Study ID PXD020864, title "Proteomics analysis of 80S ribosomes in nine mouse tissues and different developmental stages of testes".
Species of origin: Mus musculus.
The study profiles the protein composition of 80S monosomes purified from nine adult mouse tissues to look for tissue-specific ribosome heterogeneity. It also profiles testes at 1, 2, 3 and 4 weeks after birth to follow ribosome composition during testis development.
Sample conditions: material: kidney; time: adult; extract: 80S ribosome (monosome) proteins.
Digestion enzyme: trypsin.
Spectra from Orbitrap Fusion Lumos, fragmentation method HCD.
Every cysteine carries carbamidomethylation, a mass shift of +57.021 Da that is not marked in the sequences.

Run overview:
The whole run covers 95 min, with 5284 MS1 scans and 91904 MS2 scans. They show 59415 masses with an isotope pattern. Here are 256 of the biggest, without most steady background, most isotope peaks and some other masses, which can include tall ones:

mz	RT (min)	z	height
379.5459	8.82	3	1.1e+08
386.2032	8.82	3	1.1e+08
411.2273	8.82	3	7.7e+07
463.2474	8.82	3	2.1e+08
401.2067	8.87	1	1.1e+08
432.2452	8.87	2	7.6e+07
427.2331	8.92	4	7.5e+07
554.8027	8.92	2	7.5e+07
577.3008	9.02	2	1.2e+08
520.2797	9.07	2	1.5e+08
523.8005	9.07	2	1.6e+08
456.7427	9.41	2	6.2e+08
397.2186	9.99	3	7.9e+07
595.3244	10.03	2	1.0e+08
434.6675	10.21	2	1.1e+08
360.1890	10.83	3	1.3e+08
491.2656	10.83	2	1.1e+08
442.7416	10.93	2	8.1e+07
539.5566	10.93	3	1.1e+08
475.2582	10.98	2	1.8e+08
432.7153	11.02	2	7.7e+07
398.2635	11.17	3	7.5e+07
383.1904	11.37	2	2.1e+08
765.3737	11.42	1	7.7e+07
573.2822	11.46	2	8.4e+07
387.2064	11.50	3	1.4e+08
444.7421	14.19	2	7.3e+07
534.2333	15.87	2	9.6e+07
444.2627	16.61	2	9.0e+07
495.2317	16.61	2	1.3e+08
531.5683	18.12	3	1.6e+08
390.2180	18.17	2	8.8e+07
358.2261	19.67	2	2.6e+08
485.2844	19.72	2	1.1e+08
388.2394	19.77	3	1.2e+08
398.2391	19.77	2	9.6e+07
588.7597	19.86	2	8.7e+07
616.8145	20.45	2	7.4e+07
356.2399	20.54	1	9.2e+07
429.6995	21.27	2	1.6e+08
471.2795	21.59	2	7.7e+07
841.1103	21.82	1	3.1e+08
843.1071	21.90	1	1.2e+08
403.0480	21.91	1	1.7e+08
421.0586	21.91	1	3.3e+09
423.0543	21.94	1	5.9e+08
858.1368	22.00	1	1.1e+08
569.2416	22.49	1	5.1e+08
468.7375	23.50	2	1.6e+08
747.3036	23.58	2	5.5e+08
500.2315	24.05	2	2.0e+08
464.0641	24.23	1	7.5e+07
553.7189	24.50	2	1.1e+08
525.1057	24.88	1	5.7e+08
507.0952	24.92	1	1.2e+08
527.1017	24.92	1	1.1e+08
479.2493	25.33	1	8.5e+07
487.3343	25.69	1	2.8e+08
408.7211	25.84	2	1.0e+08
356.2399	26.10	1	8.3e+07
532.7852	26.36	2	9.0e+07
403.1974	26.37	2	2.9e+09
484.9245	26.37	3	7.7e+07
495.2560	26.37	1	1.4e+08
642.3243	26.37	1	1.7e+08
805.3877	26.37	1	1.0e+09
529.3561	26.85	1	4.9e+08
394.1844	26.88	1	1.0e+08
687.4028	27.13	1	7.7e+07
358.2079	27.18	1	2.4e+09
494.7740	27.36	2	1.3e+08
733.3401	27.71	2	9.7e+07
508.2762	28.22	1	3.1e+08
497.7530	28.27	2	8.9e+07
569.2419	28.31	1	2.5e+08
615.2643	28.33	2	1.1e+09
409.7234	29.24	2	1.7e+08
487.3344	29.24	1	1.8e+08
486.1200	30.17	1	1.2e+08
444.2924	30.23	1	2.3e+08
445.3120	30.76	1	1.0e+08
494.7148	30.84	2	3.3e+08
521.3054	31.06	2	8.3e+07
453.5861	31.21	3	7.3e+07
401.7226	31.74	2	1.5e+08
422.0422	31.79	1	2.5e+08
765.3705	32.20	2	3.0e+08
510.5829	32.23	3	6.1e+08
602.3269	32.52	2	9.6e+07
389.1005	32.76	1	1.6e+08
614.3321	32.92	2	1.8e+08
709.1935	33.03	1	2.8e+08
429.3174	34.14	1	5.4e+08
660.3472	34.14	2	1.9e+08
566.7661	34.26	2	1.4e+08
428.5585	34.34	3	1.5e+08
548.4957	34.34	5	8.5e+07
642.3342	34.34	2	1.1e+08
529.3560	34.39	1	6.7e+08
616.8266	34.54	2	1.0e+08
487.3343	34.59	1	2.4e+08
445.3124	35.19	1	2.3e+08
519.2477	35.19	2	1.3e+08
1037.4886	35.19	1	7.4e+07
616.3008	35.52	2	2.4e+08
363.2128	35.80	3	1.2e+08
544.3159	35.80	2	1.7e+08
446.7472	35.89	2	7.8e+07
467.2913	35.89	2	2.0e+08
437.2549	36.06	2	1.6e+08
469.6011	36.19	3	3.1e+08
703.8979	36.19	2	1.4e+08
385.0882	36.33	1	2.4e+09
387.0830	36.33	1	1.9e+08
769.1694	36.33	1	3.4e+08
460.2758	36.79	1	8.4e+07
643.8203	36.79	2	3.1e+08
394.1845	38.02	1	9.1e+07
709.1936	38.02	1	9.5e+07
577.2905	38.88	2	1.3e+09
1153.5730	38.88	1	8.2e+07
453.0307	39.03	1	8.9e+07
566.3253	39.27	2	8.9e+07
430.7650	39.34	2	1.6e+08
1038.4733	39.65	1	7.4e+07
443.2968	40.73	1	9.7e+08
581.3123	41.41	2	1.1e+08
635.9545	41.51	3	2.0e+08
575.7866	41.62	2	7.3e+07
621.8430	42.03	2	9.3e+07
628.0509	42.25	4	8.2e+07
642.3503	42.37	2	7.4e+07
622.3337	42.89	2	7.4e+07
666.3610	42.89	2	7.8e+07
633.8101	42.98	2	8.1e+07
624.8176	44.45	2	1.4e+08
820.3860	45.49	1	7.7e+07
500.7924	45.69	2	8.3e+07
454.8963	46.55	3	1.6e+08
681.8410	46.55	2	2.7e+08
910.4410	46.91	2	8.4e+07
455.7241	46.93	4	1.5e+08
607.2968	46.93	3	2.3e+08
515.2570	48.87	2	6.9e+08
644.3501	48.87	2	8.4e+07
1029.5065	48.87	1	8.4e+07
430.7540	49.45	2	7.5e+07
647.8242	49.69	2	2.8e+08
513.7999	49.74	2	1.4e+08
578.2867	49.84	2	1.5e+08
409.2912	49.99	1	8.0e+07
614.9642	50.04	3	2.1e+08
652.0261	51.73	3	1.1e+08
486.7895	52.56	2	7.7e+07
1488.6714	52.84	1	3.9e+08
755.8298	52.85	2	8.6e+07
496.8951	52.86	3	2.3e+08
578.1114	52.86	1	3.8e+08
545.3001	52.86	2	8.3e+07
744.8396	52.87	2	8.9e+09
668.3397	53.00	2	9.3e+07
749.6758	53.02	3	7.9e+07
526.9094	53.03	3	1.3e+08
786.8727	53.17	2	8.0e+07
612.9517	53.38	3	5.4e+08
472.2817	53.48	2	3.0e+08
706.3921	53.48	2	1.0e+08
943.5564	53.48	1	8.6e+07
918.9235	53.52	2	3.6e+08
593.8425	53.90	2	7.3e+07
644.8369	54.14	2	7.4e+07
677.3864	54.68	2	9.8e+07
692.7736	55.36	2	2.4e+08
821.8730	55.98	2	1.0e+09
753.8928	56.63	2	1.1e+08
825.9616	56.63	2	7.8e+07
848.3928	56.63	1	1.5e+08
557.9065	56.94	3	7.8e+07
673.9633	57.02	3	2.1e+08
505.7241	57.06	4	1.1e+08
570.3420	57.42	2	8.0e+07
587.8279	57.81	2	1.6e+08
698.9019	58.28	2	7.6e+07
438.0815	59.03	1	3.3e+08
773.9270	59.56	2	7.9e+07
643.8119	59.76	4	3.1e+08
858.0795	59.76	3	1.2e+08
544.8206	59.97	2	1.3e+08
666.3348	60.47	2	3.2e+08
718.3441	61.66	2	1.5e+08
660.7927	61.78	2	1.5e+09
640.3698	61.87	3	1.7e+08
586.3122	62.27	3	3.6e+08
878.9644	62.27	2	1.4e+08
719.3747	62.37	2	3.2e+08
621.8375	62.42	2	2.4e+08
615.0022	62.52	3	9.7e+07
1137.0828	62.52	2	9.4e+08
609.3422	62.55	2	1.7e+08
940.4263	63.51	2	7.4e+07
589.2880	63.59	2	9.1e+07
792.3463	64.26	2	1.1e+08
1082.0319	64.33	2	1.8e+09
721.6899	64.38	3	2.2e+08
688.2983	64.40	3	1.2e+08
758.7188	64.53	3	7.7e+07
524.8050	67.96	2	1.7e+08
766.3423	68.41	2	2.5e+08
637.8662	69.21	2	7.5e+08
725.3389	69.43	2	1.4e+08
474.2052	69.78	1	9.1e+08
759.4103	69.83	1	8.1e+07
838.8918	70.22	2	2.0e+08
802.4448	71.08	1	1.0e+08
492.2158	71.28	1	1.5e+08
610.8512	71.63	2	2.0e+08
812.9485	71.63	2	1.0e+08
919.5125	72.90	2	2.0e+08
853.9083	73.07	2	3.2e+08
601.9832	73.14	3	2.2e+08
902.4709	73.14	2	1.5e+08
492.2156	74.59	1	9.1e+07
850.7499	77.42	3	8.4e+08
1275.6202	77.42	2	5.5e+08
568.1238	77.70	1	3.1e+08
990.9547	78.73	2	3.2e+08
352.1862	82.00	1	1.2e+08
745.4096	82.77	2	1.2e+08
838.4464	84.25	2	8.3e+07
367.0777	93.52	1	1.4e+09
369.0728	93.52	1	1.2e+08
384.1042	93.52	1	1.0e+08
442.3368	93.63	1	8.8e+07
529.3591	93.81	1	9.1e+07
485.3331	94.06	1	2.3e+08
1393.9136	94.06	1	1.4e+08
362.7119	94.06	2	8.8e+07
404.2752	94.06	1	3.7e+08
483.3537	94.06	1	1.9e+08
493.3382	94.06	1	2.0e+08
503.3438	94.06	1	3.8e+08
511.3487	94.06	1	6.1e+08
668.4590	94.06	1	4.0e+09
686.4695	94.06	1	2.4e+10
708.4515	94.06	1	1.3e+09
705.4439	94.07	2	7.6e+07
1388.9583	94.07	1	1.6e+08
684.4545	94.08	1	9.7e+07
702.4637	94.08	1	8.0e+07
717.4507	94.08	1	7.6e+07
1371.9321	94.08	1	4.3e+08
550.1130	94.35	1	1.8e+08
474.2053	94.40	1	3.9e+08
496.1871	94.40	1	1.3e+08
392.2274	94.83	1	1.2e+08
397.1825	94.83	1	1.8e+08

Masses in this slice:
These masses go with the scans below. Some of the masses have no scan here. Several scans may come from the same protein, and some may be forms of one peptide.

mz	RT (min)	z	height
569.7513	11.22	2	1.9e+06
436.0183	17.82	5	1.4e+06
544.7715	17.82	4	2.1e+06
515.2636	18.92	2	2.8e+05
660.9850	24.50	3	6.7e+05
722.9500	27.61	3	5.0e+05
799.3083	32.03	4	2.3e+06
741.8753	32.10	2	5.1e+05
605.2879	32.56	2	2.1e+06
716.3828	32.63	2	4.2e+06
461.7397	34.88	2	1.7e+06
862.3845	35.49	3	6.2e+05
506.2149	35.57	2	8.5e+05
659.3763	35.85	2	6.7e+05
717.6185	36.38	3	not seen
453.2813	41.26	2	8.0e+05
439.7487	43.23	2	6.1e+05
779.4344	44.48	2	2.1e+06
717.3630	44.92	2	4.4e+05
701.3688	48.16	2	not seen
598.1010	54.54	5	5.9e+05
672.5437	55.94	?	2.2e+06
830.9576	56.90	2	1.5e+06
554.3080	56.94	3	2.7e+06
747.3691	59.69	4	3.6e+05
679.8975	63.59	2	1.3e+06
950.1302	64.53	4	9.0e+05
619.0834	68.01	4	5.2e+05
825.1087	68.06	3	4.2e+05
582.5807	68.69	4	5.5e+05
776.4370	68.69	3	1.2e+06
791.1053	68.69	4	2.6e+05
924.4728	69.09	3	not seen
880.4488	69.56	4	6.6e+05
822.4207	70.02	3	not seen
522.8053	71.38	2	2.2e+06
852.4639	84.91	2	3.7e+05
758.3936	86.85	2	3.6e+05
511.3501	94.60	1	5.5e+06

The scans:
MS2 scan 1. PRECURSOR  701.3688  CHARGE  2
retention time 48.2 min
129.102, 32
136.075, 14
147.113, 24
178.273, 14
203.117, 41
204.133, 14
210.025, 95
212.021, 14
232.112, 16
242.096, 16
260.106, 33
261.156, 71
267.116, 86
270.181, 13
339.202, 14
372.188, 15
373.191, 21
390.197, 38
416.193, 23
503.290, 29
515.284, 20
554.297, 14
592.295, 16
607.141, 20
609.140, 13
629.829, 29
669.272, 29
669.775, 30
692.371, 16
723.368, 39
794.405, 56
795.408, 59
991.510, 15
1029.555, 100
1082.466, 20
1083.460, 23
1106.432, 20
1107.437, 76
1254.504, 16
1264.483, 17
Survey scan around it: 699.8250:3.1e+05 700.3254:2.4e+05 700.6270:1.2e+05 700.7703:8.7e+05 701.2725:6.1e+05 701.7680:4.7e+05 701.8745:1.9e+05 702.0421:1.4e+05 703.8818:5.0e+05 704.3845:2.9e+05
Best candidate: QMIPLQVSTQEK
Match confidence: good, 90%
Lower-ranked matches: none
Source protein: Solute carrier family 22 member 6 (Slc22a6, Q8VC69)
Identified fragments: 147.113 [y1], 592.295 [y5], 1029.555 [y9], 515.284 [y9++], 260.106 [b2], 373.191 [b3], 129.102 [y1-H2O], 242.096 [b2-H2O], 232.112 [a2], 692.371 [parent-H2O++], 339.202 [internal PLQ]

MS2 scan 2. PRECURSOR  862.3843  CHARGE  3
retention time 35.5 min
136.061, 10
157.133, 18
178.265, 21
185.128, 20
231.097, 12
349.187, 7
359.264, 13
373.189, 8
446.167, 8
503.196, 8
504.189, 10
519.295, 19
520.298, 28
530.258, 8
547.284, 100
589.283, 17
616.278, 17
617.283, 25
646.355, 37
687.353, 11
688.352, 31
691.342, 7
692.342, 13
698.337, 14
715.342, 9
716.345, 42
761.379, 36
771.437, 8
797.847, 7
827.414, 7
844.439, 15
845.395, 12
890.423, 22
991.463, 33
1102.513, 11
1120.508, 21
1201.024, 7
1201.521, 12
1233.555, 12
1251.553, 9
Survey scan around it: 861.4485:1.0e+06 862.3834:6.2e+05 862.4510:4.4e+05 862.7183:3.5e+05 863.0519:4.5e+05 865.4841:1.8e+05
Best candidate: LAETEETDKSETMETEDVPTSSR
Match confidence: good, 90%
Lower-ranked matches: none
Source protein: Transferrin receptor protein 1 (Tfrc, Q62351)
Identified fragments: 349.187 [y3], 547.284 [y5], 646.355 [y6], 761.379 [y7], 890.423 [y8], 991.463 [y9], 1120.508 [y10], 1251.553 [y11], 1201.024 [y21++], 185.128 [b2], 1233.555 [b11], 617.283 [b11++], 797.847 [b14++], 530.258 [y5-NH3], 1102.513 [y10-H2O], 157.133 [a2], 231.097 [internal ET], 1201.521 [y21++ iso1]

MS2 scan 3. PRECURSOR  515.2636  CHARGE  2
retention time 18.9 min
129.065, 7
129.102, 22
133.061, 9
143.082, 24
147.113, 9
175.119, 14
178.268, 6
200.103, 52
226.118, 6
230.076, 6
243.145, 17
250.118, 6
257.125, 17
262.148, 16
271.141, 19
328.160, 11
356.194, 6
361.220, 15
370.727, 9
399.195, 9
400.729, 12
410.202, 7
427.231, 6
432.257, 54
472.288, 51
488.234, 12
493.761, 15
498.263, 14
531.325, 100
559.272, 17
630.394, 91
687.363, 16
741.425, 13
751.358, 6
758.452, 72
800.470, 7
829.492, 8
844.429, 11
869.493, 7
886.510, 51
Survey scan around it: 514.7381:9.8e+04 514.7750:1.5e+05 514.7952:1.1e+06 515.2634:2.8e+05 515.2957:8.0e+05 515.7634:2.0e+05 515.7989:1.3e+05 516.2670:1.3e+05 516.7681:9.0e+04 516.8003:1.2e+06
Best candidate: [Carbamyl]-ADIKAPEDK
Match confidence: speculative, 30%
Lower-ranked matches: none of these (fair, 70%)
Source protein: ATP synthase F(1) complex subunit gamma, mitochondrial (Atp5f1c, Q91VR2), if the peptide is right
Identified fragments: 147.113 [y1], 488.234 [y4], 559.272 [y5], 687.363 [y6], 400.729 [y7++], 230.076 [b2], 129.102 [y1-H2O], 751.358 [b7-NH3]

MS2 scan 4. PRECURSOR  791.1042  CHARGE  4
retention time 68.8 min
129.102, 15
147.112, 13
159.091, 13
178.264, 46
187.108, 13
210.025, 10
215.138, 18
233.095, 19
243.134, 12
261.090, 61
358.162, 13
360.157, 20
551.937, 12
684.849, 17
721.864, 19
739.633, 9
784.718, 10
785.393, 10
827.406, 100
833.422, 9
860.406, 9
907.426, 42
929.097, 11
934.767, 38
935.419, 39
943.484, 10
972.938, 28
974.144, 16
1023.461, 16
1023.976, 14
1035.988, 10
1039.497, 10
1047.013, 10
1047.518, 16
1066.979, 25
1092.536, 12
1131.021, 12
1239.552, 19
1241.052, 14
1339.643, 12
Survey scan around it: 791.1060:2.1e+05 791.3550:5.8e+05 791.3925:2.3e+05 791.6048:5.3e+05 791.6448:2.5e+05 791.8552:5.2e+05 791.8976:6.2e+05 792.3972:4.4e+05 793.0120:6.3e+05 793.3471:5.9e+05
Best candidate: MEVPGGIGCQSTMCPDVFRGPWGGIHCR
Match confidence: good, 90%
Lower-ranked matches: none
Source protein: Alanine--glyoxylate aminotransferase 2, mitochondrial (Agxt2, Q3UEG6)
Identified fragments: 1039.497 [y9], 827.406 [y14++], 551.937 [y14+++], 907.426 [y15++], 972.938 [y16++], 1023.461 [y17++], 1066.979 [y18++], 1131.021 [y19++], 1239.552 [y21++], 934.767 [y25+++], 261.090 [b2], 360.157 [b3], 233.095 [a2], 159.091 [Imm-W]

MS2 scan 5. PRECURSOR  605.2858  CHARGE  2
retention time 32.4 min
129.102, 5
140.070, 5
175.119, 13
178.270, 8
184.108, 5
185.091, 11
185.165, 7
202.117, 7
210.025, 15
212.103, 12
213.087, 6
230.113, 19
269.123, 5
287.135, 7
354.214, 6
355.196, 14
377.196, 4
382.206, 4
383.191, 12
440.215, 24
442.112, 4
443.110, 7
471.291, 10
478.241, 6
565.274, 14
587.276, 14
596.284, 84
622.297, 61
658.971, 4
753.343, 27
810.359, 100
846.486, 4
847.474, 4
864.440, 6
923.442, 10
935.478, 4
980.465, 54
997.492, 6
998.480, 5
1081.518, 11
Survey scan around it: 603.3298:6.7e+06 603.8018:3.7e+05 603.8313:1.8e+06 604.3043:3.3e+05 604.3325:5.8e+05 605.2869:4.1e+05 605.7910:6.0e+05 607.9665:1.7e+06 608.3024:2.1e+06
Best candidate: QTGLGMGSTMAR
Match confidence: firm, 99%
Lower-ranked matches: none
Source protein: Solute carrier family 22 member 6 (Slc22a6, Q8VC69)
Identified fragments: 175.119 [y1], 377.196 [y3], 478.241 [y4], 565.274 [y5], 622.297 [y6], 753.343 [y7], 810.359 [y8], 923.442 [y9], 980.465 [y10], 1081.518 [y11], 230.113 [b2], 287.135 [b3], 212.103 [b2-H2O], 213.087 [b2-NH3], 269.123 [b3-H2O], 382.206 [b4-H2O], 383.191 [b4-NH3], 440.215 [b5-NH3], 202.117 [a2], 596.284 [parent-H2O++]

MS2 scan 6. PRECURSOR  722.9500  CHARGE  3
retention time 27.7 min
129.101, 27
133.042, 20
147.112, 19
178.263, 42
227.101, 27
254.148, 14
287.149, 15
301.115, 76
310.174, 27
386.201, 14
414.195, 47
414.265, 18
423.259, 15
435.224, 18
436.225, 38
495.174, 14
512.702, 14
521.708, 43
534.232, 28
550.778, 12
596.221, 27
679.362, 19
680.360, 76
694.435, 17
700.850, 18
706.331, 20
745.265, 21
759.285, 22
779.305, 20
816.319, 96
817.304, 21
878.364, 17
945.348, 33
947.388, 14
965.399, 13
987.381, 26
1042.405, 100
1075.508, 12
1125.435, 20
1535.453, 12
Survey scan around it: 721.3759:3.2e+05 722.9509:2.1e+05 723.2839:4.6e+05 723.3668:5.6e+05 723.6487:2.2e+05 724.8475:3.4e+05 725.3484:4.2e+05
Best candidate: VKCDM[Oxidation]EVSCPEGYTCCR
Match confidence: firm, 99%
Lower-ranked matches: none
Source protein: Progranulin (Grn, P28798)
Identified fragments: 495.174 [y3], 596.221 [y4], 759.285 [y5], 816.319 [y6], 945.348 [y7], 1042.405 [y8], 521.708 [y8++], 779.305 [b6], 878.364 [b7], 965.399 [b8], 1125.435 [b9], 512.702 [y8-H2O++], 947.388 [b8-H2O], 133.042 [Imm-C(cam)]

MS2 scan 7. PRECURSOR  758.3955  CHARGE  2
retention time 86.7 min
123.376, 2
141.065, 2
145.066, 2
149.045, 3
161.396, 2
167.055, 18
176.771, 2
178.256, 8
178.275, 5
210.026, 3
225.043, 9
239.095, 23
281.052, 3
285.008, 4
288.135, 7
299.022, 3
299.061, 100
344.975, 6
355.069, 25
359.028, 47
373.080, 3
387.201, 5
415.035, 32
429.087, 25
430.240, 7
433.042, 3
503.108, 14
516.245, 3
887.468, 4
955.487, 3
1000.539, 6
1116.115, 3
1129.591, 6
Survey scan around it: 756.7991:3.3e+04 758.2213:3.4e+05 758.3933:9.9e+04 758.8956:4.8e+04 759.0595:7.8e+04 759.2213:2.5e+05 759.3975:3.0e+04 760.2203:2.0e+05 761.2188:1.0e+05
Best candidate: [Carbamyl]-PFVELETNLPASR
Match confidence: tentative, 40%
Lower-ranked matches: none of these (tentative, 60%)
Source protein: D-dopachrome decarboxylase (Ddt, O35215), if the peptide is right
Identified fragments: 430.240 [y4], 887.468 [y8], 1000.539 [y9], 1129.591 [y10], 141.065 [b1], 288.135 [b2], 387.201 [b3], 516.245 [b4]

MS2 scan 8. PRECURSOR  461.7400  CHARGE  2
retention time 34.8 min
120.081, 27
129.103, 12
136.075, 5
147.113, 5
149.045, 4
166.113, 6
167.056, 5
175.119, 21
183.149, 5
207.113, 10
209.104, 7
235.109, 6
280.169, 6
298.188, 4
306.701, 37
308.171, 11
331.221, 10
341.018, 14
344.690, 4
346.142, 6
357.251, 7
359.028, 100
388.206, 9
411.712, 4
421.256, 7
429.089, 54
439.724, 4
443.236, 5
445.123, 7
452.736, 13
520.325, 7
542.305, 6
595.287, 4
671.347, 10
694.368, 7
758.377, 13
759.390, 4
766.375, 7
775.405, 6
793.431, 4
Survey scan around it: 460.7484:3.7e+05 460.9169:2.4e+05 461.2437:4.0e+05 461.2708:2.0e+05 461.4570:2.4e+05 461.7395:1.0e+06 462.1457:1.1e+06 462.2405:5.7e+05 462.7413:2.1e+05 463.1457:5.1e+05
Best candidate: AYEVERR
Match confidence: good, 90%
Lower-ranked matches: none
Source protein: Lysine-specific demethylase PHF2 (Phf2, Q9WTU0)
Identified fragments: 175.119 [y1], 331.221 [y2], 280.169 [y4++], 344.690 [y5++], 235.109 [b2], 443.236 [y3-NH3], 542.305 [y4-NH3], 671.347 [y5-NH3], 346.142 [b3-H2O], 207.113 [a2], 452.736 [parent-H2O++], 136.075 [Imm-Y]

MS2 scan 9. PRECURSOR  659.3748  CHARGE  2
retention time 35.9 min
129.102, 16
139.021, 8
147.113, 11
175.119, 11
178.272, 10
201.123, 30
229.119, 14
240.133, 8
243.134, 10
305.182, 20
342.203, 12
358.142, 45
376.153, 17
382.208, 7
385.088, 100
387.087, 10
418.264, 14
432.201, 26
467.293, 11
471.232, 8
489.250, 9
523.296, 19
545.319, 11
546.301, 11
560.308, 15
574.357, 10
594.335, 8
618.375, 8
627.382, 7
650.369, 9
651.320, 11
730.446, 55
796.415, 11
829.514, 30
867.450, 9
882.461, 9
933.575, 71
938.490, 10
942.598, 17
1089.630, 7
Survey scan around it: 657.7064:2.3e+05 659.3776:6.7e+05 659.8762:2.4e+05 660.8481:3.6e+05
Best candidate: EVM[Oxidation]IVGVGEKIK
Match confidence: firm, 99%
Lower-ranked matches: none
Source protein: ATP synthase F(1) complex subunit gamma, mitochondrial (Atp5f1c, Q91VR2)
Identified fragments: 147.113 [y1], 574.357 [y5], 730.446 [y7], 829.514 [y8], 942.598 [y9], 1089.630 [y10], 545.319 [y10++], 229.119 [b2], 376.153 [b3], 129.102 [y1-H2O], 358.142 [b3-H2O], 471.232 [b4-H2O], 201.123 [a2], 650.369 [parent-H2O++]

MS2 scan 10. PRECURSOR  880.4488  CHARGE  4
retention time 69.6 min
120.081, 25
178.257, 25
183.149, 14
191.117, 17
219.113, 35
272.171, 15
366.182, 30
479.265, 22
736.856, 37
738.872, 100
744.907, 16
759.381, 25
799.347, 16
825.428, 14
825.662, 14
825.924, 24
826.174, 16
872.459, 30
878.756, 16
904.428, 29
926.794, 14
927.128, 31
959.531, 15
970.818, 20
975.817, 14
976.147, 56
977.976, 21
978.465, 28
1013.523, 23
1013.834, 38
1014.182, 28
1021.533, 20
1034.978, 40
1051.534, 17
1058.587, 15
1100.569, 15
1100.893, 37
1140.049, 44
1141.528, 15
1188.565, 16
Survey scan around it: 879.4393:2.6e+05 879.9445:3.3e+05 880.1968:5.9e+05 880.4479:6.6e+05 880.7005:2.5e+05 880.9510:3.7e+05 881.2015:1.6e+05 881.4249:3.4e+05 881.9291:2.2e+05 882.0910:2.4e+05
Best candidate: FAFLLFKQDKPINFSEDTRPSPCYQLAQR selected as M+2
Match confidence: good, 90%
Lower-ranked matches: none
Source protein: Large ribosomal subunit protein mL38 (Mrpl38, Q8K2M0)
Identified fragments: 738.872 [y12++], 904.428 [y15++], 1034.978 [y17++], 1140.049 [y19++], 926.794 [y23+++], 975.817 [y24+++], 1013.523 [y25+++], 825.428 [y27++++], 219.113 [b2], 366.182 [b3], 479.265 [b4], 191.117 [a2], 120.081 [Imm-F], 927.128 [y23+++ iso1], 976.147 [y24+++ iso1]

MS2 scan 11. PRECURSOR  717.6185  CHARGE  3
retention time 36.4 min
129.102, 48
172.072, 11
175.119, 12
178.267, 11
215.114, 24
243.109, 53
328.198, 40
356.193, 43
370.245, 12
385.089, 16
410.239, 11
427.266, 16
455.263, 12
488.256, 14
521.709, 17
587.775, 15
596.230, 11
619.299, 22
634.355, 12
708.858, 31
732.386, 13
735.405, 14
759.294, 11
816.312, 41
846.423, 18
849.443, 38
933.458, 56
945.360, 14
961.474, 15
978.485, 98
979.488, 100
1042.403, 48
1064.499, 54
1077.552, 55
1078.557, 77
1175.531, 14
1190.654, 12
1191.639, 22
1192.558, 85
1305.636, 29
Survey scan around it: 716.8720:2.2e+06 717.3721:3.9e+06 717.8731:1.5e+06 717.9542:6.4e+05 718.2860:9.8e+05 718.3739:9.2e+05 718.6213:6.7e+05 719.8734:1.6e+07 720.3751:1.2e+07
Relative to scan 6, the neutral mass is about 15.99 Da lighter. Recurring here: that scan's y4, y5, y6, y7, y8 and y8++.
Best candidate: VKCDMEVSCPEGYTCCR
Match confidence: good, 90%
Lower-ranked matches: none
Source protein: Progranulin (Grn, P28798)
Identified fragments: 175.119 [y1], 596.230 [y4], 759.294 [y5], 816.312 [y6], 945.360 [y7], 1042.403 [y8], 521.709 [y8++]

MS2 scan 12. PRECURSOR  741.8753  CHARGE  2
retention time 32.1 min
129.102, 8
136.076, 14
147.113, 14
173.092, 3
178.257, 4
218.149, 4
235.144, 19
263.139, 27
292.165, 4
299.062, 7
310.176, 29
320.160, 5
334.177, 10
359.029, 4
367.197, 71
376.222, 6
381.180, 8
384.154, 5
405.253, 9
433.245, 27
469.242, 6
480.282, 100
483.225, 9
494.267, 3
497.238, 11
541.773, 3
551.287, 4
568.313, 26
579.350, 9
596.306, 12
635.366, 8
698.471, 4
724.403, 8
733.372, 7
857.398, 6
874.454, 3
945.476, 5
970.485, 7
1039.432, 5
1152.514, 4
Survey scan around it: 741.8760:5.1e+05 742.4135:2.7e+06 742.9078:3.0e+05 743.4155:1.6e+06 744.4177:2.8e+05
Best candidate: TAVEHAADEDILAK
Match confidence: good, 90%
Lower-ranked matches: none
Source protein: Lipopolysaccharide-responsive and beige-like anchor protein (Lrba, Q9ESE1)
Identified fragments: 147.113 [y1], 218.149 [y2], 874.454 [y8], 541.773 [y10++], 173.092 [b2], 1039.432 [b10], 1152.514 [b11], 129.102 [y1-H2O]

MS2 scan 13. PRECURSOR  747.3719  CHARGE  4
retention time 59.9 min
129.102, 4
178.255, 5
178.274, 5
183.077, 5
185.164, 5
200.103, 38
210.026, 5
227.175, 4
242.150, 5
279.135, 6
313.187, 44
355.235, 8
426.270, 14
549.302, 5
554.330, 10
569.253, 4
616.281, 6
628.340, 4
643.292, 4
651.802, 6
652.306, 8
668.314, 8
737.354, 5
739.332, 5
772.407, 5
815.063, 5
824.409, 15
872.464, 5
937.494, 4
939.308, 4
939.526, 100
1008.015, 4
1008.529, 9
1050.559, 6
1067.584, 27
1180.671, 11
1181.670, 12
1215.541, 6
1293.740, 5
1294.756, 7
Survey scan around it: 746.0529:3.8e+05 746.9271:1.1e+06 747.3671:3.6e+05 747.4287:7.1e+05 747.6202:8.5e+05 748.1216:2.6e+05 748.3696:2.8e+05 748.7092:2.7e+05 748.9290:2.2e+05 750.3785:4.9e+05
Best candidate: none found

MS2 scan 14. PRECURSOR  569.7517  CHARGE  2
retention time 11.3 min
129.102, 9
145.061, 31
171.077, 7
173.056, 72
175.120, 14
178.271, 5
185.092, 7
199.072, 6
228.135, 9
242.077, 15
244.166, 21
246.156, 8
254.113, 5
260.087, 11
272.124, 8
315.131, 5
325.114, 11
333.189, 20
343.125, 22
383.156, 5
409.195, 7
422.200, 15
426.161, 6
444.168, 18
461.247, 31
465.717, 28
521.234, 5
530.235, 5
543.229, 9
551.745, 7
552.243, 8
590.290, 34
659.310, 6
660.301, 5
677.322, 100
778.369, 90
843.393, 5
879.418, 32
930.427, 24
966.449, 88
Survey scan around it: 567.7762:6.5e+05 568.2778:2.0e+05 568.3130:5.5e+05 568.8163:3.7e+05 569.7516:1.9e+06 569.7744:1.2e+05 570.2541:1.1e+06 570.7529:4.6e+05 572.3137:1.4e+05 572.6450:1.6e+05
Best candidate: [Carbamyl]-ESTTSEQSAR
Match confidence: good, 90%
Lower-ranked matches: none
Source protein: ATP synthase F(1) complex subunit gamma, mitochondrial (Atp5f1c, Q91VR2)
Identified fragments: 175.120 [y1], 246.156 [y2], 333.189 [y3], 461.247 [y4], 590.290 [y5], 677.322 [y6], 778.369 [y7], 879.418 [y8], 966.449 [y9], 173.056 [b1], 260.087 [b2], 659.310 [y6-H2O], 660.301 [y6-NH3], 242.077 [b2-H2O], 343.125 [b3-H2O], 444.168 [b4-H2O], 145.061 [a1]

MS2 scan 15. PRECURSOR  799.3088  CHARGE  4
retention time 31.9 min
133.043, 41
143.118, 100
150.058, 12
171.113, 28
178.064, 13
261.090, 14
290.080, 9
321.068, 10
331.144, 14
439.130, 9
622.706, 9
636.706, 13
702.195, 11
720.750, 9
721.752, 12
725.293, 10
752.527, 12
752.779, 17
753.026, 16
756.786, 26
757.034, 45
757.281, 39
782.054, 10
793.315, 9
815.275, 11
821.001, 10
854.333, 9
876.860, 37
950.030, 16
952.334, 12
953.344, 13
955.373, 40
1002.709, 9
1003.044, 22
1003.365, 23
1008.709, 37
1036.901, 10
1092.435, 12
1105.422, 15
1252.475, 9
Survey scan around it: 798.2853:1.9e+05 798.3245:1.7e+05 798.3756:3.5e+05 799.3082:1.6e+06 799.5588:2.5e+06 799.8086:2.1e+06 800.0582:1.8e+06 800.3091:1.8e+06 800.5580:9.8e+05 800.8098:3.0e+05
Best candidate: AVCCEDHIHCCPAGFQCHTEKGTCEM
Match confidence: good, 90%
Lower-ranked matches: none
Source protein: Progranulin (Grn, P28798)
Identified fragments: 150.058 [y1], 439.130 [y3], 725.293 [y6], 854.333 [y7], 955.373 [y8], 1092.435 [y9], 1252.475 [y10], 876.860 [y15++], 1036.901 [y17++], 1105.422 [y18++], 1008.709 [y24+++], 756.786 [y24++++], 171.113 [b2], 331.144 [b3], 721.752 [b11++], 261.090 [y2-H2O], 143.118 [a2], 290.080 [internal CE], 321.068 [internal CC], 133.043 [Imm-C(cam)], 757.034 [y24++++ iso1], 757.281 [y24++++ iso2]

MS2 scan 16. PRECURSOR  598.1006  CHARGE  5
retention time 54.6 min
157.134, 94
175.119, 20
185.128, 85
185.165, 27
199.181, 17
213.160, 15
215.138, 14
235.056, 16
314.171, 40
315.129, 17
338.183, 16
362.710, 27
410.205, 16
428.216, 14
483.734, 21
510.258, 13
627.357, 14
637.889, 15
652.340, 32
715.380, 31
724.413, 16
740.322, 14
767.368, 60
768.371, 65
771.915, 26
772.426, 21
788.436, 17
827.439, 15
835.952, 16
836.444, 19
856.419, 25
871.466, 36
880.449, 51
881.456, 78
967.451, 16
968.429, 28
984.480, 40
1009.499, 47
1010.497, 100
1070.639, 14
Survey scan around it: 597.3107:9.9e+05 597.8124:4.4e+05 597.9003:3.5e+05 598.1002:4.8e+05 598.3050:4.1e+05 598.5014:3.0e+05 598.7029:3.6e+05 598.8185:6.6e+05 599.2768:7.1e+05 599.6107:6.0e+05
Best candidate: ENALVQMADGSQAQLAMSHLNGHKLHGK selected as M+1
Match confidence: tentative, 60%
Lower-ranked matches: none of these (tentative, 40%)
Source protein: Polypyrimidine tract-binding protein 1 (Ptbp1, P17225), if the peptide is right
Identified fragments: 715.380 [y13++], 771.915 [y14++], 835.952 [y15++], 871.466 [y16++], 315.129 [b3], 428.216 [b4], 827.439 [y15-NH3++], 410.205 [b4-H2O], 510.258 [b5-NH3], 768.371 [b7-H2O]

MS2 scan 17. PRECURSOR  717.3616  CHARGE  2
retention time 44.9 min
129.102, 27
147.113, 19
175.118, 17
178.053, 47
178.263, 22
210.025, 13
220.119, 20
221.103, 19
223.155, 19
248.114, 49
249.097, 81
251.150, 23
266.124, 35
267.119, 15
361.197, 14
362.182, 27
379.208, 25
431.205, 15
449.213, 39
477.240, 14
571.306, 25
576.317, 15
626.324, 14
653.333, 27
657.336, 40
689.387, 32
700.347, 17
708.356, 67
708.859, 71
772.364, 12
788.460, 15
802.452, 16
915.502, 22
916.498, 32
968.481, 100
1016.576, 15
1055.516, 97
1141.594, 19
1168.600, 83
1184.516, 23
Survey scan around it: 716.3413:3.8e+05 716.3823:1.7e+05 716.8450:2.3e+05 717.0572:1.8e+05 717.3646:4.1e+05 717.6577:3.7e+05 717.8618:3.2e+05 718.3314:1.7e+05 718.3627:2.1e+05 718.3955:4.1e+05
Best candidate: QHLSPVDTAYFR
Match confidence: firm, 99%
Lower-ranked matches: none
Source protein: Alanine--glyoxylate aminotransferase 2, mitochondrial (Agxt2, Q3UEG6)
Identified fragments: 175.118 [y1], 657.336 [y5], 772.364 [y6], 968.481 [y8], 1055.516 [y9], 1168.600 [y10], 653.333 [y11++], 266.124 [b2], 379.208 [b3], 248.114 [b2-H2O], 249.097 [b2-NH3], 361.197 [b3-H2O], 362.182 [b3-NH3], 449.213 [b4-NH3], 431.205 [b8-NH3++], 708.356 [parent-H2O++], 223.155 [internal HL-CO], 251.150 [internal HL], 708.859 [parent-H2O++ iso1]

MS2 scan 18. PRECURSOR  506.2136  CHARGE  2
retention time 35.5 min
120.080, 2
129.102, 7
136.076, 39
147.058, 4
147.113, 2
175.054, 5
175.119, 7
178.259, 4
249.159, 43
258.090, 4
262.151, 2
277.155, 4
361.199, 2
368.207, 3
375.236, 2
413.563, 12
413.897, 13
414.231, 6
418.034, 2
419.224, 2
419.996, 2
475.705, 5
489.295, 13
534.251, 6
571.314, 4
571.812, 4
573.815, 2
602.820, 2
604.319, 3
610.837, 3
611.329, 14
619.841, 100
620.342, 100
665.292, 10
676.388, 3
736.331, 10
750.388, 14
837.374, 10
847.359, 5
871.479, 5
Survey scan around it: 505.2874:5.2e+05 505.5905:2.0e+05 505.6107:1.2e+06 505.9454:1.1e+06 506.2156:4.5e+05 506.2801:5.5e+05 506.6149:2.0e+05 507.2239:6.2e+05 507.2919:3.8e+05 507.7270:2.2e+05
Best candidate: [Carbamyl]-MTAMDNASK
Match confidence: tentative, 40%
Lower-ranked matches: none of these (tentative, 60%)
Source protein: ATP synthase F(1) complex subunit gamma, mitochondrial (Atp5f1c, Q91VR2), if the peptide is right
Identified fragments: 147.113 [y1], 419.224 [y4], 534.251 [y5], 665.292 [y6], 736.331 [y7], 837.374 [y8], 175.054 [b1], 129.102 [y1-H2O], 258.090 [b2-H2O], 147.058 [a1]

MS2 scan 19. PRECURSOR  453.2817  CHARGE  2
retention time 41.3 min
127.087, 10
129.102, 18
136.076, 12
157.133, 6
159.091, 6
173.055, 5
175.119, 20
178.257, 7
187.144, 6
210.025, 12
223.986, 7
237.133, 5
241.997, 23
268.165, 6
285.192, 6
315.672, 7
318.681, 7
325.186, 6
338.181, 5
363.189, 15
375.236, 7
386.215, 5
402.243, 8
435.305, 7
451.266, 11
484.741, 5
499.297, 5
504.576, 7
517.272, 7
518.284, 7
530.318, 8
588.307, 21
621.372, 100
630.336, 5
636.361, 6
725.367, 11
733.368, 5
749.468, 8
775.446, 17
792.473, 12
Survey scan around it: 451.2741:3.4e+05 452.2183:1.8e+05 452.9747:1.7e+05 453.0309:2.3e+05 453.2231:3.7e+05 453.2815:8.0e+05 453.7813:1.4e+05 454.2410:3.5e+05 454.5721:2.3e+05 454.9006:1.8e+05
Best candidate: [Carbamyl]-IKGILYR
Match confidence: fair, 65%
Lower-ranked matches: IK[Carbamyl]GILYR (speculative, 25%)
These differ only in where the modification sits.
Source protein: ATP synthase F(1) complex subunit gamma, mitochondrial (Atp5f1c, Q91VR2)
Identified fragments, taking the likeliest candidate: 175.119 [y1], 338.181 [y2], 451.266 [y3], 621.372 [y5], 749.468 [y6], 375.236 [y6++], 285.192 [b2], 268.165 [b2-NH3], 325.186 [b3-NH3], 129.102 [a1], 136.076 [Imm-Y]

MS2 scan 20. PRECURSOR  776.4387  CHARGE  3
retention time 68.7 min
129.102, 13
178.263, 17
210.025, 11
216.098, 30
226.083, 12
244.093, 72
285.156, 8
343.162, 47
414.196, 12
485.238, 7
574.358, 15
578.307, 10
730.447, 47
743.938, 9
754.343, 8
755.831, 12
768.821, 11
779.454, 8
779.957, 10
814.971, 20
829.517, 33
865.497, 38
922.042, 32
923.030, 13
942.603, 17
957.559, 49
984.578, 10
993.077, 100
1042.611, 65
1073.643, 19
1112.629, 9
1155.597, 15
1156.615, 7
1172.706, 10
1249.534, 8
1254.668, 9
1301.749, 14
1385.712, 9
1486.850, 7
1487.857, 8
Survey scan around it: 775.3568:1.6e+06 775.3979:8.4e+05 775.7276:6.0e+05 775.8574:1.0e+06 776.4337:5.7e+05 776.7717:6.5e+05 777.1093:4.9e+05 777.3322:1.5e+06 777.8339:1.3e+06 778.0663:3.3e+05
Compared with scan 9, this peptide measures about 1009.56 Da heavier. Recurring here: scan 9's y5, y7, y8 and y9. Shifted by that mass: that scan's b3 to 1385.712 (b14 here).
Best candidate: NEVAALTAAGKEVMIVGVGEKIK
Match confidence: firm, 99%
Lower-ranked matches: none
Source protein: ATP synthase F(1) complex subunit gamma, mitochondrial (Atp5f1c, Q91VR2)
Identified fragments: 574.358 [y5], 730.447 [y7], 829.517 [y8], 942.603 [y9], 1073.643 [y10], 1172.706 [y11], 1301.749 [y12], 1486.850 [y14], 743.938 [y14++], 779.454 [y15++], 814.971 [y16++], 865.497 [y17++], 922.042 [y18++], 957.559 [y19++], 993.077 [y20++], 1042.611 [y21++], 244.093 [b2], 343.162 [b3], 414.196 [b4], 485.238 [b5], 1155.597 [b12], 578.307 [b12++], 1254.668 [b13], 1385.712 [b14], 129.102 [y1-H2O], 984.578 [y20-NH3++], 226.083 [b2-H2O], 216.098 [a2], 779.957 [y15++ iso1], 1487.857 [y14 iso1]

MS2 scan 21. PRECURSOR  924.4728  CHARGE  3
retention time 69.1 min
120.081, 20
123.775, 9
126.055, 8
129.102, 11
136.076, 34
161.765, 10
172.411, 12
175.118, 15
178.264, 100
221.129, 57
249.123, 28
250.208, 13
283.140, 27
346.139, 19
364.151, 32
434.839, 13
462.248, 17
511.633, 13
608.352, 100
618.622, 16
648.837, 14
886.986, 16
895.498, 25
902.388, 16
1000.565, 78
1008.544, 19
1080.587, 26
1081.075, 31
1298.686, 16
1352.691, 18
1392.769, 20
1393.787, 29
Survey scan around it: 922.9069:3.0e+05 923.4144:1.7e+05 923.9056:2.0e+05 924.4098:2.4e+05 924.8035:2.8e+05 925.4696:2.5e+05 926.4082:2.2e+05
Best candidate: TFDTFCPLGPALVTKDTIADPHNLK
Match confidence: good, 90%
Lower-ranked matches: none
Source protein: Oxaloacetate tautomerase Fahd2a, mitochondrial (Fahd2a, Q3TC72)
Identified fragments: 608.352 [y5], 1008.544 [y9], 1352.691 [y12], 895.498 [y17++], 1000.565 [y19++], 1080.587 [y20++], 249.123 [b2], 364.151 [b3], 129.102 [y1-H2O], 886.986 [y17-NH3++], 346.139 [b3-H2O], 221.129 [a2], 462.248 [internal PHNL], 120.081 [Imm-F]

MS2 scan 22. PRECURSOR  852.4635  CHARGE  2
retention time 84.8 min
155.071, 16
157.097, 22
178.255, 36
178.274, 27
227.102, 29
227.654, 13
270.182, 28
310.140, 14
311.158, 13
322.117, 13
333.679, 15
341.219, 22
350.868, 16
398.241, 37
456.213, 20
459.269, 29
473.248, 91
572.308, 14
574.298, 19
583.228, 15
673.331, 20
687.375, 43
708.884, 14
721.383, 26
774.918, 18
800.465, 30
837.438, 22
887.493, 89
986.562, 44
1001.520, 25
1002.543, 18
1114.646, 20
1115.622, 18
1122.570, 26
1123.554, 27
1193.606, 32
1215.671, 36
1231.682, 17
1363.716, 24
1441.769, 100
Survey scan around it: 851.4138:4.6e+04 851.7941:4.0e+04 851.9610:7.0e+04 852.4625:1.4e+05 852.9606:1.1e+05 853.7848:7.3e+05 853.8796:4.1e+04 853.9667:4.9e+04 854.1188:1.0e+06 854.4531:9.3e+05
Best candidate: [Carbamyl]-LLAGLADGLGHAVPNSR
Match confidence: good, 90%
Lower-ranked matches: none
Source protein: Large ribosomal subunit protein mL50 (Mrpl50, Q8VDT9)
Identified fragments: 473.248 [y4], 837.438 [y8], 1122.570 [y11], 1193.606 [y12], 1363.716 [y14], 157.097 [b1], 270.182 [b2], 341.219 [b3], 398.241 [b4], 1231.682 [b13]

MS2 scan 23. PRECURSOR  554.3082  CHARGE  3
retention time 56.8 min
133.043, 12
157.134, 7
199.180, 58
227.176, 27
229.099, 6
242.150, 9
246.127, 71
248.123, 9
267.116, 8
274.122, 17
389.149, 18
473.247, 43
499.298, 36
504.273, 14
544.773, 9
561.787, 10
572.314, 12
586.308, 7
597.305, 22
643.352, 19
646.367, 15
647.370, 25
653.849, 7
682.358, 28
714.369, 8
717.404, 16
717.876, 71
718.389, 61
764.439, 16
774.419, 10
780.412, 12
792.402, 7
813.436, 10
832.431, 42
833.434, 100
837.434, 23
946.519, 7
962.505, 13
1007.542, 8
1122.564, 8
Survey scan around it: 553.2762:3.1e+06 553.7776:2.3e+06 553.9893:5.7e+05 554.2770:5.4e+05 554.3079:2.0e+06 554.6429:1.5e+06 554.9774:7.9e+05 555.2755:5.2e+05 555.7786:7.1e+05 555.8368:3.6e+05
Against scan 22, the neutral mass is about 43.01 Da lighter. Recurring here: scan 22's y4, y8 and y11. Shifted by that mass: scan 22's b2 to 227.176.
Best candidate: LLAGLADGLGHAVPNSR
Match confidence: firm, 99%
Lower-ranked matches: none
Source protein: Large ribosomal subunit protein mL50 (Mrpl50, Q8VDT9)
Identified fragments: 473.247 [y4], 572.314 [y5], 643.352 [y6], 780.412 [y7], 837.434 [y8], 1007.542 [y10], 504.273 [y10++], 1122.564 [y11], 561.787 [y11++], 597.305 [y12++], 653.849 [y13++], 682.358 [y14++], 717.876 [y15++], 774.419 [y16++], 227.176 [b2], 199.180 [a2], 242.150 [internal LAG]

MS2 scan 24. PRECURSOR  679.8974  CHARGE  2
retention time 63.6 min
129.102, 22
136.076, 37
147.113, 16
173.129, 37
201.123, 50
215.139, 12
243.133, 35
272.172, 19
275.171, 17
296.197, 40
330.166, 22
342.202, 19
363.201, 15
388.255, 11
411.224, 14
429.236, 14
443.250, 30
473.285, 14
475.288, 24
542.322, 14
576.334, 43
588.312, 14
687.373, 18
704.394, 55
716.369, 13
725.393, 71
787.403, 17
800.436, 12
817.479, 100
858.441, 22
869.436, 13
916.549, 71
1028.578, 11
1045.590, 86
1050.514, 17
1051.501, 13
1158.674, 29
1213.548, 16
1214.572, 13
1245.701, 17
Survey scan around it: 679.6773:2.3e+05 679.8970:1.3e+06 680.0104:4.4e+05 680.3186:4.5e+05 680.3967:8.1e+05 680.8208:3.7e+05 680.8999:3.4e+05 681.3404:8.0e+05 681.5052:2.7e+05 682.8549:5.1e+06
Best candidate: LSIEVLQTSLQK
Match confidence: firm, 99%
Lower-ranked matches: none
Source protein: Solute carrier family 22 member 6 (Slc22a6, Q8VC69)
Identified fragments: 147.113 [y1], 275.171 [y2], 388.255 [y3], 475.288 [y4], 576.334 [y5], 704.394 [y6], 817.479 [y7], 916.549 [y8], 1045.590 [y9], 1158.674 [y10], 1245.701 [y11], 201.123 [b2], 443.250 [b4], 542.322 [b5], 129.102 [y1-H2O], 687.373 [y6-NH3], 296.197 [b3-H2O], 173.129 [a2], 215.139 [internal IE-CO], 243.133 [internal IE], 330.166 [internal SIE], 342.202 [internal IEV], 429.236 [internal SIEV]

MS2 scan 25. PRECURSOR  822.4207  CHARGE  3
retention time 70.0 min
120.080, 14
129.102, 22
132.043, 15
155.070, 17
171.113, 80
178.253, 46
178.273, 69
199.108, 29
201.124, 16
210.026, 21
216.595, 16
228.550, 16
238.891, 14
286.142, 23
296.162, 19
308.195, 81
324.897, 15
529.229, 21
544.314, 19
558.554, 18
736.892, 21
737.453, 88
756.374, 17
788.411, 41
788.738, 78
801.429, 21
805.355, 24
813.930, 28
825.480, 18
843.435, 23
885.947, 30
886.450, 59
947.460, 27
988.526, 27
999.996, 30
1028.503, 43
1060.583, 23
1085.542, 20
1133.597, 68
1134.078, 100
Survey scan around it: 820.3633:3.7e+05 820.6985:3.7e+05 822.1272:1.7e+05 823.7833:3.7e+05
Best candidate: TPPLGPMPNEDIDVSNLERLEK selected as M+1
Match confidence: good, 90%
Lower-ranked matches: none
Source protein: Large ribosomal subunit protein mL38 (Mrpl38, Q8K2M0)
Identified fragments: 544.314 [y9++], 885.947 [y15++], 999.996 [y17++], 1028.503 [y18++], 199.108 [b2], 296.162 [b3], 129.102 [y1-H2O], 171.113 [a2], 308.195 [internal PPL], 886.450 [y15++ iso1]

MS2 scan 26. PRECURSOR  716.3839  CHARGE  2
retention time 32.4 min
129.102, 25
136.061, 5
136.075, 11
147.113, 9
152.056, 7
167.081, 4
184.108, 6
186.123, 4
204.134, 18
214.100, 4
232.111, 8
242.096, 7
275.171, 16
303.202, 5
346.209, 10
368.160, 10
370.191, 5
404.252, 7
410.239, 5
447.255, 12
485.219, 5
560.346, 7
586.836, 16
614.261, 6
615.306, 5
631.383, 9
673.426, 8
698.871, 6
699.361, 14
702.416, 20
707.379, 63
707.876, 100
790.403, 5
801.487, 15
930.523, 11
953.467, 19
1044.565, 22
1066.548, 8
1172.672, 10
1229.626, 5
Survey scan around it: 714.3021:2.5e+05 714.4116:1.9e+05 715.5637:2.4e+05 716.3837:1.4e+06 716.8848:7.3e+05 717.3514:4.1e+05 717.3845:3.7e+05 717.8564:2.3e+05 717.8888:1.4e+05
Best candidate: QMKNEVAALTAAGK
Match confidence: firm, 99%
Lower-ranked matches: none
Source protein: ATP synthase F(1) complex subunit gamma, mitochondrial (Atp5f1c, Q91VR2)
Identified fragments: 147.113 [y1], 204.134 [y2], 275.171 [y3], 346.209 [y4], 447.255 [y5], 560.346 [y6], 631.383 [y7], 702.416 [y8], 801.487 [y9], 930.523 [y10], 1044.565 [y11], 1172.672 [y12], 586.836 [y12++], 129.102 [y1-H2O], 186.123 [y2-H2O], 242.096 [b2-H2O], 370.191 [b3-H2O], 485.219 [b4-NH3], 614.261 [b5-NH3], 232.111 [a2], 707.379 [parent-H2O++], 707.876 [parent-NH3++]
Probably mixed in: GFYIYQEGSKNK [z=2] - 368.160 [b3], 790.403 [y7], 953.467 [y8], 1066.548 [y9]

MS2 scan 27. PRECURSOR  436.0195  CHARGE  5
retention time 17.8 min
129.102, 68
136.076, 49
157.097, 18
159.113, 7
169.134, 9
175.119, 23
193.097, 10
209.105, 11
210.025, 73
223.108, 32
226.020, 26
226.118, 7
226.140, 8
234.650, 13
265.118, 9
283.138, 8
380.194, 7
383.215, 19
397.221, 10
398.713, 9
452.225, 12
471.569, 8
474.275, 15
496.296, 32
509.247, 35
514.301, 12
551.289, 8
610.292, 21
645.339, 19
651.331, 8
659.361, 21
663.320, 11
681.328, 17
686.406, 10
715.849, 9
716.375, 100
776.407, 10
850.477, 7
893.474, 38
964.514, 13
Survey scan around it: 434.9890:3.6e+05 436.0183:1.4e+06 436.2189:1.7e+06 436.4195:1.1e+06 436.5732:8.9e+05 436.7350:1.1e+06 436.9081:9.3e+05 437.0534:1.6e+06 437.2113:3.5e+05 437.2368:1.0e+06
Best candidate: GNKPVSYEEAHAPHYIAHR
Match confidence: firm, 99%
Lower-ranked matches: none
Source protein: Small ribosomal subunit protein uS3m (Mrps24, Q9CQV5)
Identified fragments: 175.119 [y1], 383.215 [y3], 659.361 [y5], 398.713 [y6++], 893.474 [y7], 964.514 [y8], 551.289 [y9++], 651.331 [y11++], 715.849 [y12++], 397.221 [b4], 496.296 [b5], 283.138 [b3-NH3], 380.194 [b4-NH3], 136.076 [Imm-Y]

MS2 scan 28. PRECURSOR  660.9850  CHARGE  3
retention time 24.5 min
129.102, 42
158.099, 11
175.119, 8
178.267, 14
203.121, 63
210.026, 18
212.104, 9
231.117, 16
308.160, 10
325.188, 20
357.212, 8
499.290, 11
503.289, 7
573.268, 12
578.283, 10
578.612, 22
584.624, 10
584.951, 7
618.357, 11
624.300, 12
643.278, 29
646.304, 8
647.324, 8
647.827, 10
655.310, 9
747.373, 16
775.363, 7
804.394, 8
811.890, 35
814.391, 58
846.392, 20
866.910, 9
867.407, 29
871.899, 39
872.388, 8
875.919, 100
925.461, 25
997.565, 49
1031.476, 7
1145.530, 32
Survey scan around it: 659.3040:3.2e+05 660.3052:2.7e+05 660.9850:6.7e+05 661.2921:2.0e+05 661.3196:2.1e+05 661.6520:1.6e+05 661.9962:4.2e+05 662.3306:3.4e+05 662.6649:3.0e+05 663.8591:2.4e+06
Best candidate: MVQEAERYKAEDEVQR
Match confidence: firm, 99%
Lower-ranked matches: none
Source protein: Heat shock 70 kDa protein 1A (Hspa1a, Q61696) (or a close relative)
Identified fragments: 175.119 [y1], 646.304 [y5], 775.363 [y6], 846.392 [y7], 647.324 [y10++], 747.373 [y12++], 811.890 [y13++], 875.919 [y14++], 925.461 [y15++], 231.117 [b2], 866.910 [y14-H2O++], 867.407 [y14-NH3++], 203.121 [a2], 655.310 [parent-NH3+++], 647.827 [y10++ iso1]

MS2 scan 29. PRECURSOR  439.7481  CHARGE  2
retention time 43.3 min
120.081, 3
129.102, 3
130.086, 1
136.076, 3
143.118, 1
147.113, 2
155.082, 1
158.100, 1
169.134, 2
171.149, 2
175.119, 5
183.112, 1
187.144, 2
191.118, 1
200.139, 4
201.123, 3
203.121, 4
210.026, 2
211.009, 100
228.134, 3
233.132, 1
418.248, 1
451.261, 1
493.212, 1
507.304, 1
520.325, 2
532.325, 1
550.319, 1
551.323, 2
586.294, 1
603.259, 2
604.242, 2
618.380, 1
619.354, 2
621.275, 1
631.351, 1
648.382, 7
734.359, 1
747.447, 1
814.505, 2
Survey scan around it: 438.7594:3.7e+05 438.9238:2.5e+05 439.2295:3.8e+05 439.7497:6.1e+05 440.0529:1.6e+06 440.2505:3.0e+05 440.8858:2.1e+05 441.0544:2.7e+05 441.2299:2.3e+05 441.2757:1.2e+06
Best candidate: MVQVVFR
Match confidence: good, 90%
Lower-ranked matches: none
Source protein: Lysophosphatidic acid phosphatase type 6 (Acp6, Q8BP40)
Identified fragments: 175.119 [y1], 520.325 [y4], 648.382 [y5], 747.447 [y6], 631.351 [y5-NH3], 203.121 [a2], 120.081 [Imm-F]

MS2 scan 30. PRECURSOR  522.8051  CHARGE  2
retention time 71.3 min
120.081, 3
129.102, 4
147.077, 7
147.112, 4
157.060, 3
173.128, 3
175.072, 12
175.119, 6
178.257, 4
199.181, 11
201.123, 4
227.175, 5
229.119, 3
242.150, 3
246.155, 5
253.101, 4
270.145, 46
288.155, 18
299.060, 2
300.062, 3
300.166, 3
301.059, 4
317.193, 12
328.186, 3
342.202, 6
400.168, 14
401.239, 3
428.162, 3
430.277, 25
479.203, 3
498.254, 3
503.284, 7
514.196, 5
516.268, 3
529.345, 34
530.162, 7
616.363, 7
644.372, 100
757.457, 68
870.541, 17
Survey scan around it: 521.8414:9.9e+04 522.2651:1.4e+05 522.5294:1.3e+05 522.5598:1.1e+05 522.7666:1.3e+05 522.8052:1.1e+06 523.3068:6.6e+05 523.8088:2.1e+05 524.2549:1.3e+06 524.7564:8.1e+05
Best candidate: SSLLDVLAAR
Match confidence: firm, 99%
Lower-ranked matches: none
Source protein: Broad substrate specificity ATP-binding cassette transporter ABCG2 (Abcg2, Q7TMS5)
Identified fragments: 175.119 [y1], 246.155 [y2], 317.193 [y3], 430.277 [y4], 529.345 [y5], 644.372 [y6], 757.457 [y7], 870.541 [y8], 175.072 [b2], 288.155 [b3], 401.239 [b4], 516.268 [b5], 300.166 [y3-NH3], 157.060 [b2-H2O], 270.145 [b3-H2O], 498.254 [b5-H2O], 147.077 [a2], 173.128 [internal SL-CO], 199.181 [internal LL-CO], 201.123 [internal SL], 227.175 [internal LL], 229.119 [internal LD], 328.186 [internal LDV], 342.202 [internal LLD]

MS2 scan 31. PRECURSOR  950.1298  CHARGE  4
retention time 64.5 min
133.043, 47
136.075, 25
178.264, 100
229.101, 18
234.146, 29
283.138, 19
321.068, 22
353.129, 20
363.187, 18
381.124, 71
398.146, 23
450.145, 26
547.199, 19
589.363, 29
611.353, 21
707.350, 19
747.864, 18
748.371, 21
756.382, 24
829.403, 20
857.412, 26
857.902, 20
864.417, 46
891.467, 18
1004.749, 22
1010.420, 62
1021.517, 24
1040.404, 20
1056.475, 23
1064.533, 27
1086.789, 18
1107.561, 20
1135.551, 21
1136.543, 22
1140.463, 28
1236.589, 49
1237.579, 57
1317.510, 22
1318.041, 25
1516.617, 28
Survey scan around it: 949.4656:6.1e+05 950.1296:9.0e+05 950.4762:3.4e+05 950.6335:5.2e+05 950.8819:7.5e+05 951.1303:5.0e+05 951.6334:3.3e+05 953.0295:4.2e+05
Best candidate: YGCCPMPNAICCSDHLHCCPQDTVCDLIQ[Deamidated]SK
Match confidence: good, 90%
Lower-ranked matches: none
Source protein: Progranulin (Grn, P28798)
Identified fragments: 234.146 [y2], 363.187 [y3], 589.363 [y5], 864.417 [y7], 1064.533 [y9], 1056.475 [y17++], 1010.420 [y25+++], 381.124 [b3], 353.129 [a3], 133.043 [Imm-C(cam)], 136.075 [Imm-Y]

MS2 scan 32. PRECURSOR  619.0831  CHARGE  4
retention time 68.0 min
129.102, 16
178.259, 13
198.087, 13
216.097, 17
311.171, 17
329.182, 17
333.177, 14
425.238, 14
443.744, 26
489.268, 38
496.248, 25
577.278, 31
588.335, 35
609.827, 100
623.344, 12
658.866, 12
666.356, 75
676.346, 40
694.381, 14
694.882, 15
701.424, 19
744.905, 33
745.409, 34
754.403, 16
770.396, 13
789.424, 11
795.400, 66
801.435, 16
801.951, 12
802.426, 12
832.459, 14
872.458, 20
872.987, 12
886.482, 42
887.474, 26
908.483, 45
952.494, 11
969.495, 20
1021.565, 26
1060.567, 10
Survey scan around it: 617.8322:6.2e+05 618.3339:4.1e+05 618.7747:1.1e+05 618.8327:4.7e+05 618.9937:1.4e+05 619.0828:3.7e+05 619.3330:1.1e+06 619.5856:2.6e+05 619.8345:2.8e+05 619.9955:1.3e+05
Best candidate: QMKNEVAALTAAGKEVMIVGVGEK
Match confidence: good, 90%
Lower-ranked matches: none
Source protein: ATP synthase F(1) complex subunit gamma, mitochondrial (Atp5f1c, Q91VR2)
Identified fragments: 333.177 [y3], 489.268 [y5], 588.335 [y6], 701.424 [y7], 832.459 [y8], 1060.567 [y10], 623.344 [y12++], 658.866 [y13++], 694.381 [y14++], 744.905 [y15++], 801.435 [y16++], 129.102 [y1-H2O], 694.882 [y14++ iso1], 745.409 [y15++ iso1]
Probably mixed in: QSILEGLSFSR [z=2] - 216.097 [b2], 329.182 [b3], 496.248 [y4], 666.356 [y6], 795.400 [y7], 908.483 [y8], 1021.565 [y9]

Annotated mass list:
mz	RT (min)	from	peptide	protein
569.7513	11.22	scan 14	[Carbamyl]-ESTTSEQSAR	Atp5f1c
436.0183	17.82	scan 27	GNKPVSYEEAHAPHYIAHR	Mrps24
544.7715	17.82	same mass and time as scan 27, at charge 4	GNKPVSYEEAHAPHYIAHR	Mrps24
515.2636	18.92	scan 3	[Carbamyl]-ADIKAPEDK (only a guess)	Atp5f1c, if the peptide is right
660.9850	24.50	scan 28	MVQEAERYKAEDEVQR	Hspa1a (or a close relative)
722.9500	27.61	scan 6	VKCDM[Oxidation]EVSCPEGYTCCR	Grn
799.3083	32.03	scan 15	AVCCEDHIHCCPAGFQCHTEKGTCEM	Grn
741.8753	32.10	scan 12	TAVEHAADEDILAK	Lrba
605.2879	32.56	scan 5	QTGLGMGSTMAR	Slc22a6
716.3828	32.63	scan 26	QMKNEVAALTAAGK	Atp5f1c
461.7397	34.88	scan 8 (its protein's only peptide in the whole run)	AYEVERR	Phf2 (rests on one peptide)
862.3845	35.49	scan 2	LAETEETDKSETMETEDVPTSSR	Tfrc
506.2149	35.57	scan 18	[Carbamyl]-MTAMDNASK (only a guess)	Atp5f1c, if the peptide is right
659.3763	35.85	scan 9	EVM[Oxidation]IVGVGEKIK	Atp5f1c
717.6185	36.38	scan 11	VKCDMEVSCPEGYTCCR	Grn
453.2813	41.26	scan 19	[Carbamyl]-IKGILYR (site uncertain)	Atp5f1c
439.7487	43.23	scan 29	MVQVVFR	Acp6
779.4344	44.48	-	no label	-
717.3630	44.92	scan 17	QHLSPVDTAYFR	Agxt2
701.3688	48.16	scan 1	QMIPLQVSTQEK	Slc22a6
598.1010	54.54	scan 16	ENALVQMADGSQAQLAMSHLNGHKLHGK selected as M+1 (uncertain)	Ptbp1, if the peptide is right
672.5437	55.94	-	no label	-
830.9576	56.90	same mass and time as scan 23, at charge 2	LLAGLADGLGHAVPNSR	Mrpl50
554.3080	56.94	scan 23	LLAGLADGLGHAVPNSR	Mrpl50
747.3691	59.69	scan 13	no label	-
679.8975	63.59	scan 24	LSIEVLQTSLQK	Slc22a6
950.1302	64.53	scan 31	YGCCPMPNAICCSDHLHCCPQDTVCDLIQ[Deamidated]SK	Grn
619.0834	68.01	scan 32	QMKNEVAALTAAGKEVMIVGVGEK	Atp5f1c
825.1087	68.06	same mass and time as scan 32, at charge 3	QMKNEVAALTAAGKEVMIVGVGEK	Atp5f1c
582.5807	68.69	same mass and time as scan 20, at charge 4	NEVAALTAAGKEVMIVGVGEKIK	Atp5f1c
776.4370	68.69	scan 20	NEVAALTAAGKEVMIVGVGEKIK	Atp5f1c
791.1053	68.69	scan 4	MEVPGGIGCQSTMCPDVFRGPWGGIHCR	Agxt2
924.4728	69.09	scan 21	TFDTFCPLGPALVTKDTIADPHNLK	Fahd2a
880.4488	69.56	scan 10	FAFLLFKQDKPINFSEDTRPSPCYQLAQR selected as M+2	Mrpl38
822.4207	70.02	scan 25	TPPLGPMPNEDIDVSNLERLEK selected as M+1	Mrpl38
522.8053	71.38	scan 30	SSLLDVLAAR	Abcg2
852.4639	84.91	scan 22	[Carbamyl]-LLAGLADGLGHAVPNSR	Mrpl50
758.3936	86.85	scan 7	[Carbamyl]-PFVELETNLPASR (only a guess)	Ddt, if the peptide is right
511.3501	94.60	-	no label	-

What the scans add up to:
- Scans 1, 5 and 24: 3 peptides of Solute carrier family 22 member 6 (Slc22a6, Q8VC69). These scans cover residues 298-309, 449-460 and 531-542 of its 545 residues.
- Scans 4 and 17: 2 peptides of Alanine--glyoxylate aminotransferase 2, mitochondrial (Agxt2, Q3UEG6). These scans cover residues 71-82 and 214-241 of its 513 residues.
- Scans 6, 11, 15 and 31: 3 peptides of Progranulin (Grn, P28798). These scans cover residues 228-258, 280-296 and 310-335 of its 589 residues.
- Scans 9, 14, 19, 20, 26 and 32: 6 peptides of ATP synthase F(1) complex subunit gamma, mitochondrial (Atp5f1c, Q91VR2). These scans cover residues 113-143 and 244-253 of its 298 residues. Scans 3 and 18 may belong here too.
- Scans 10 and 25: 2 peptides of Large ribosomal subunit protein mL38 (Mrpl38, Q8K2M0). These scans cover residues 29-50 and 268-296 of its 380 residues.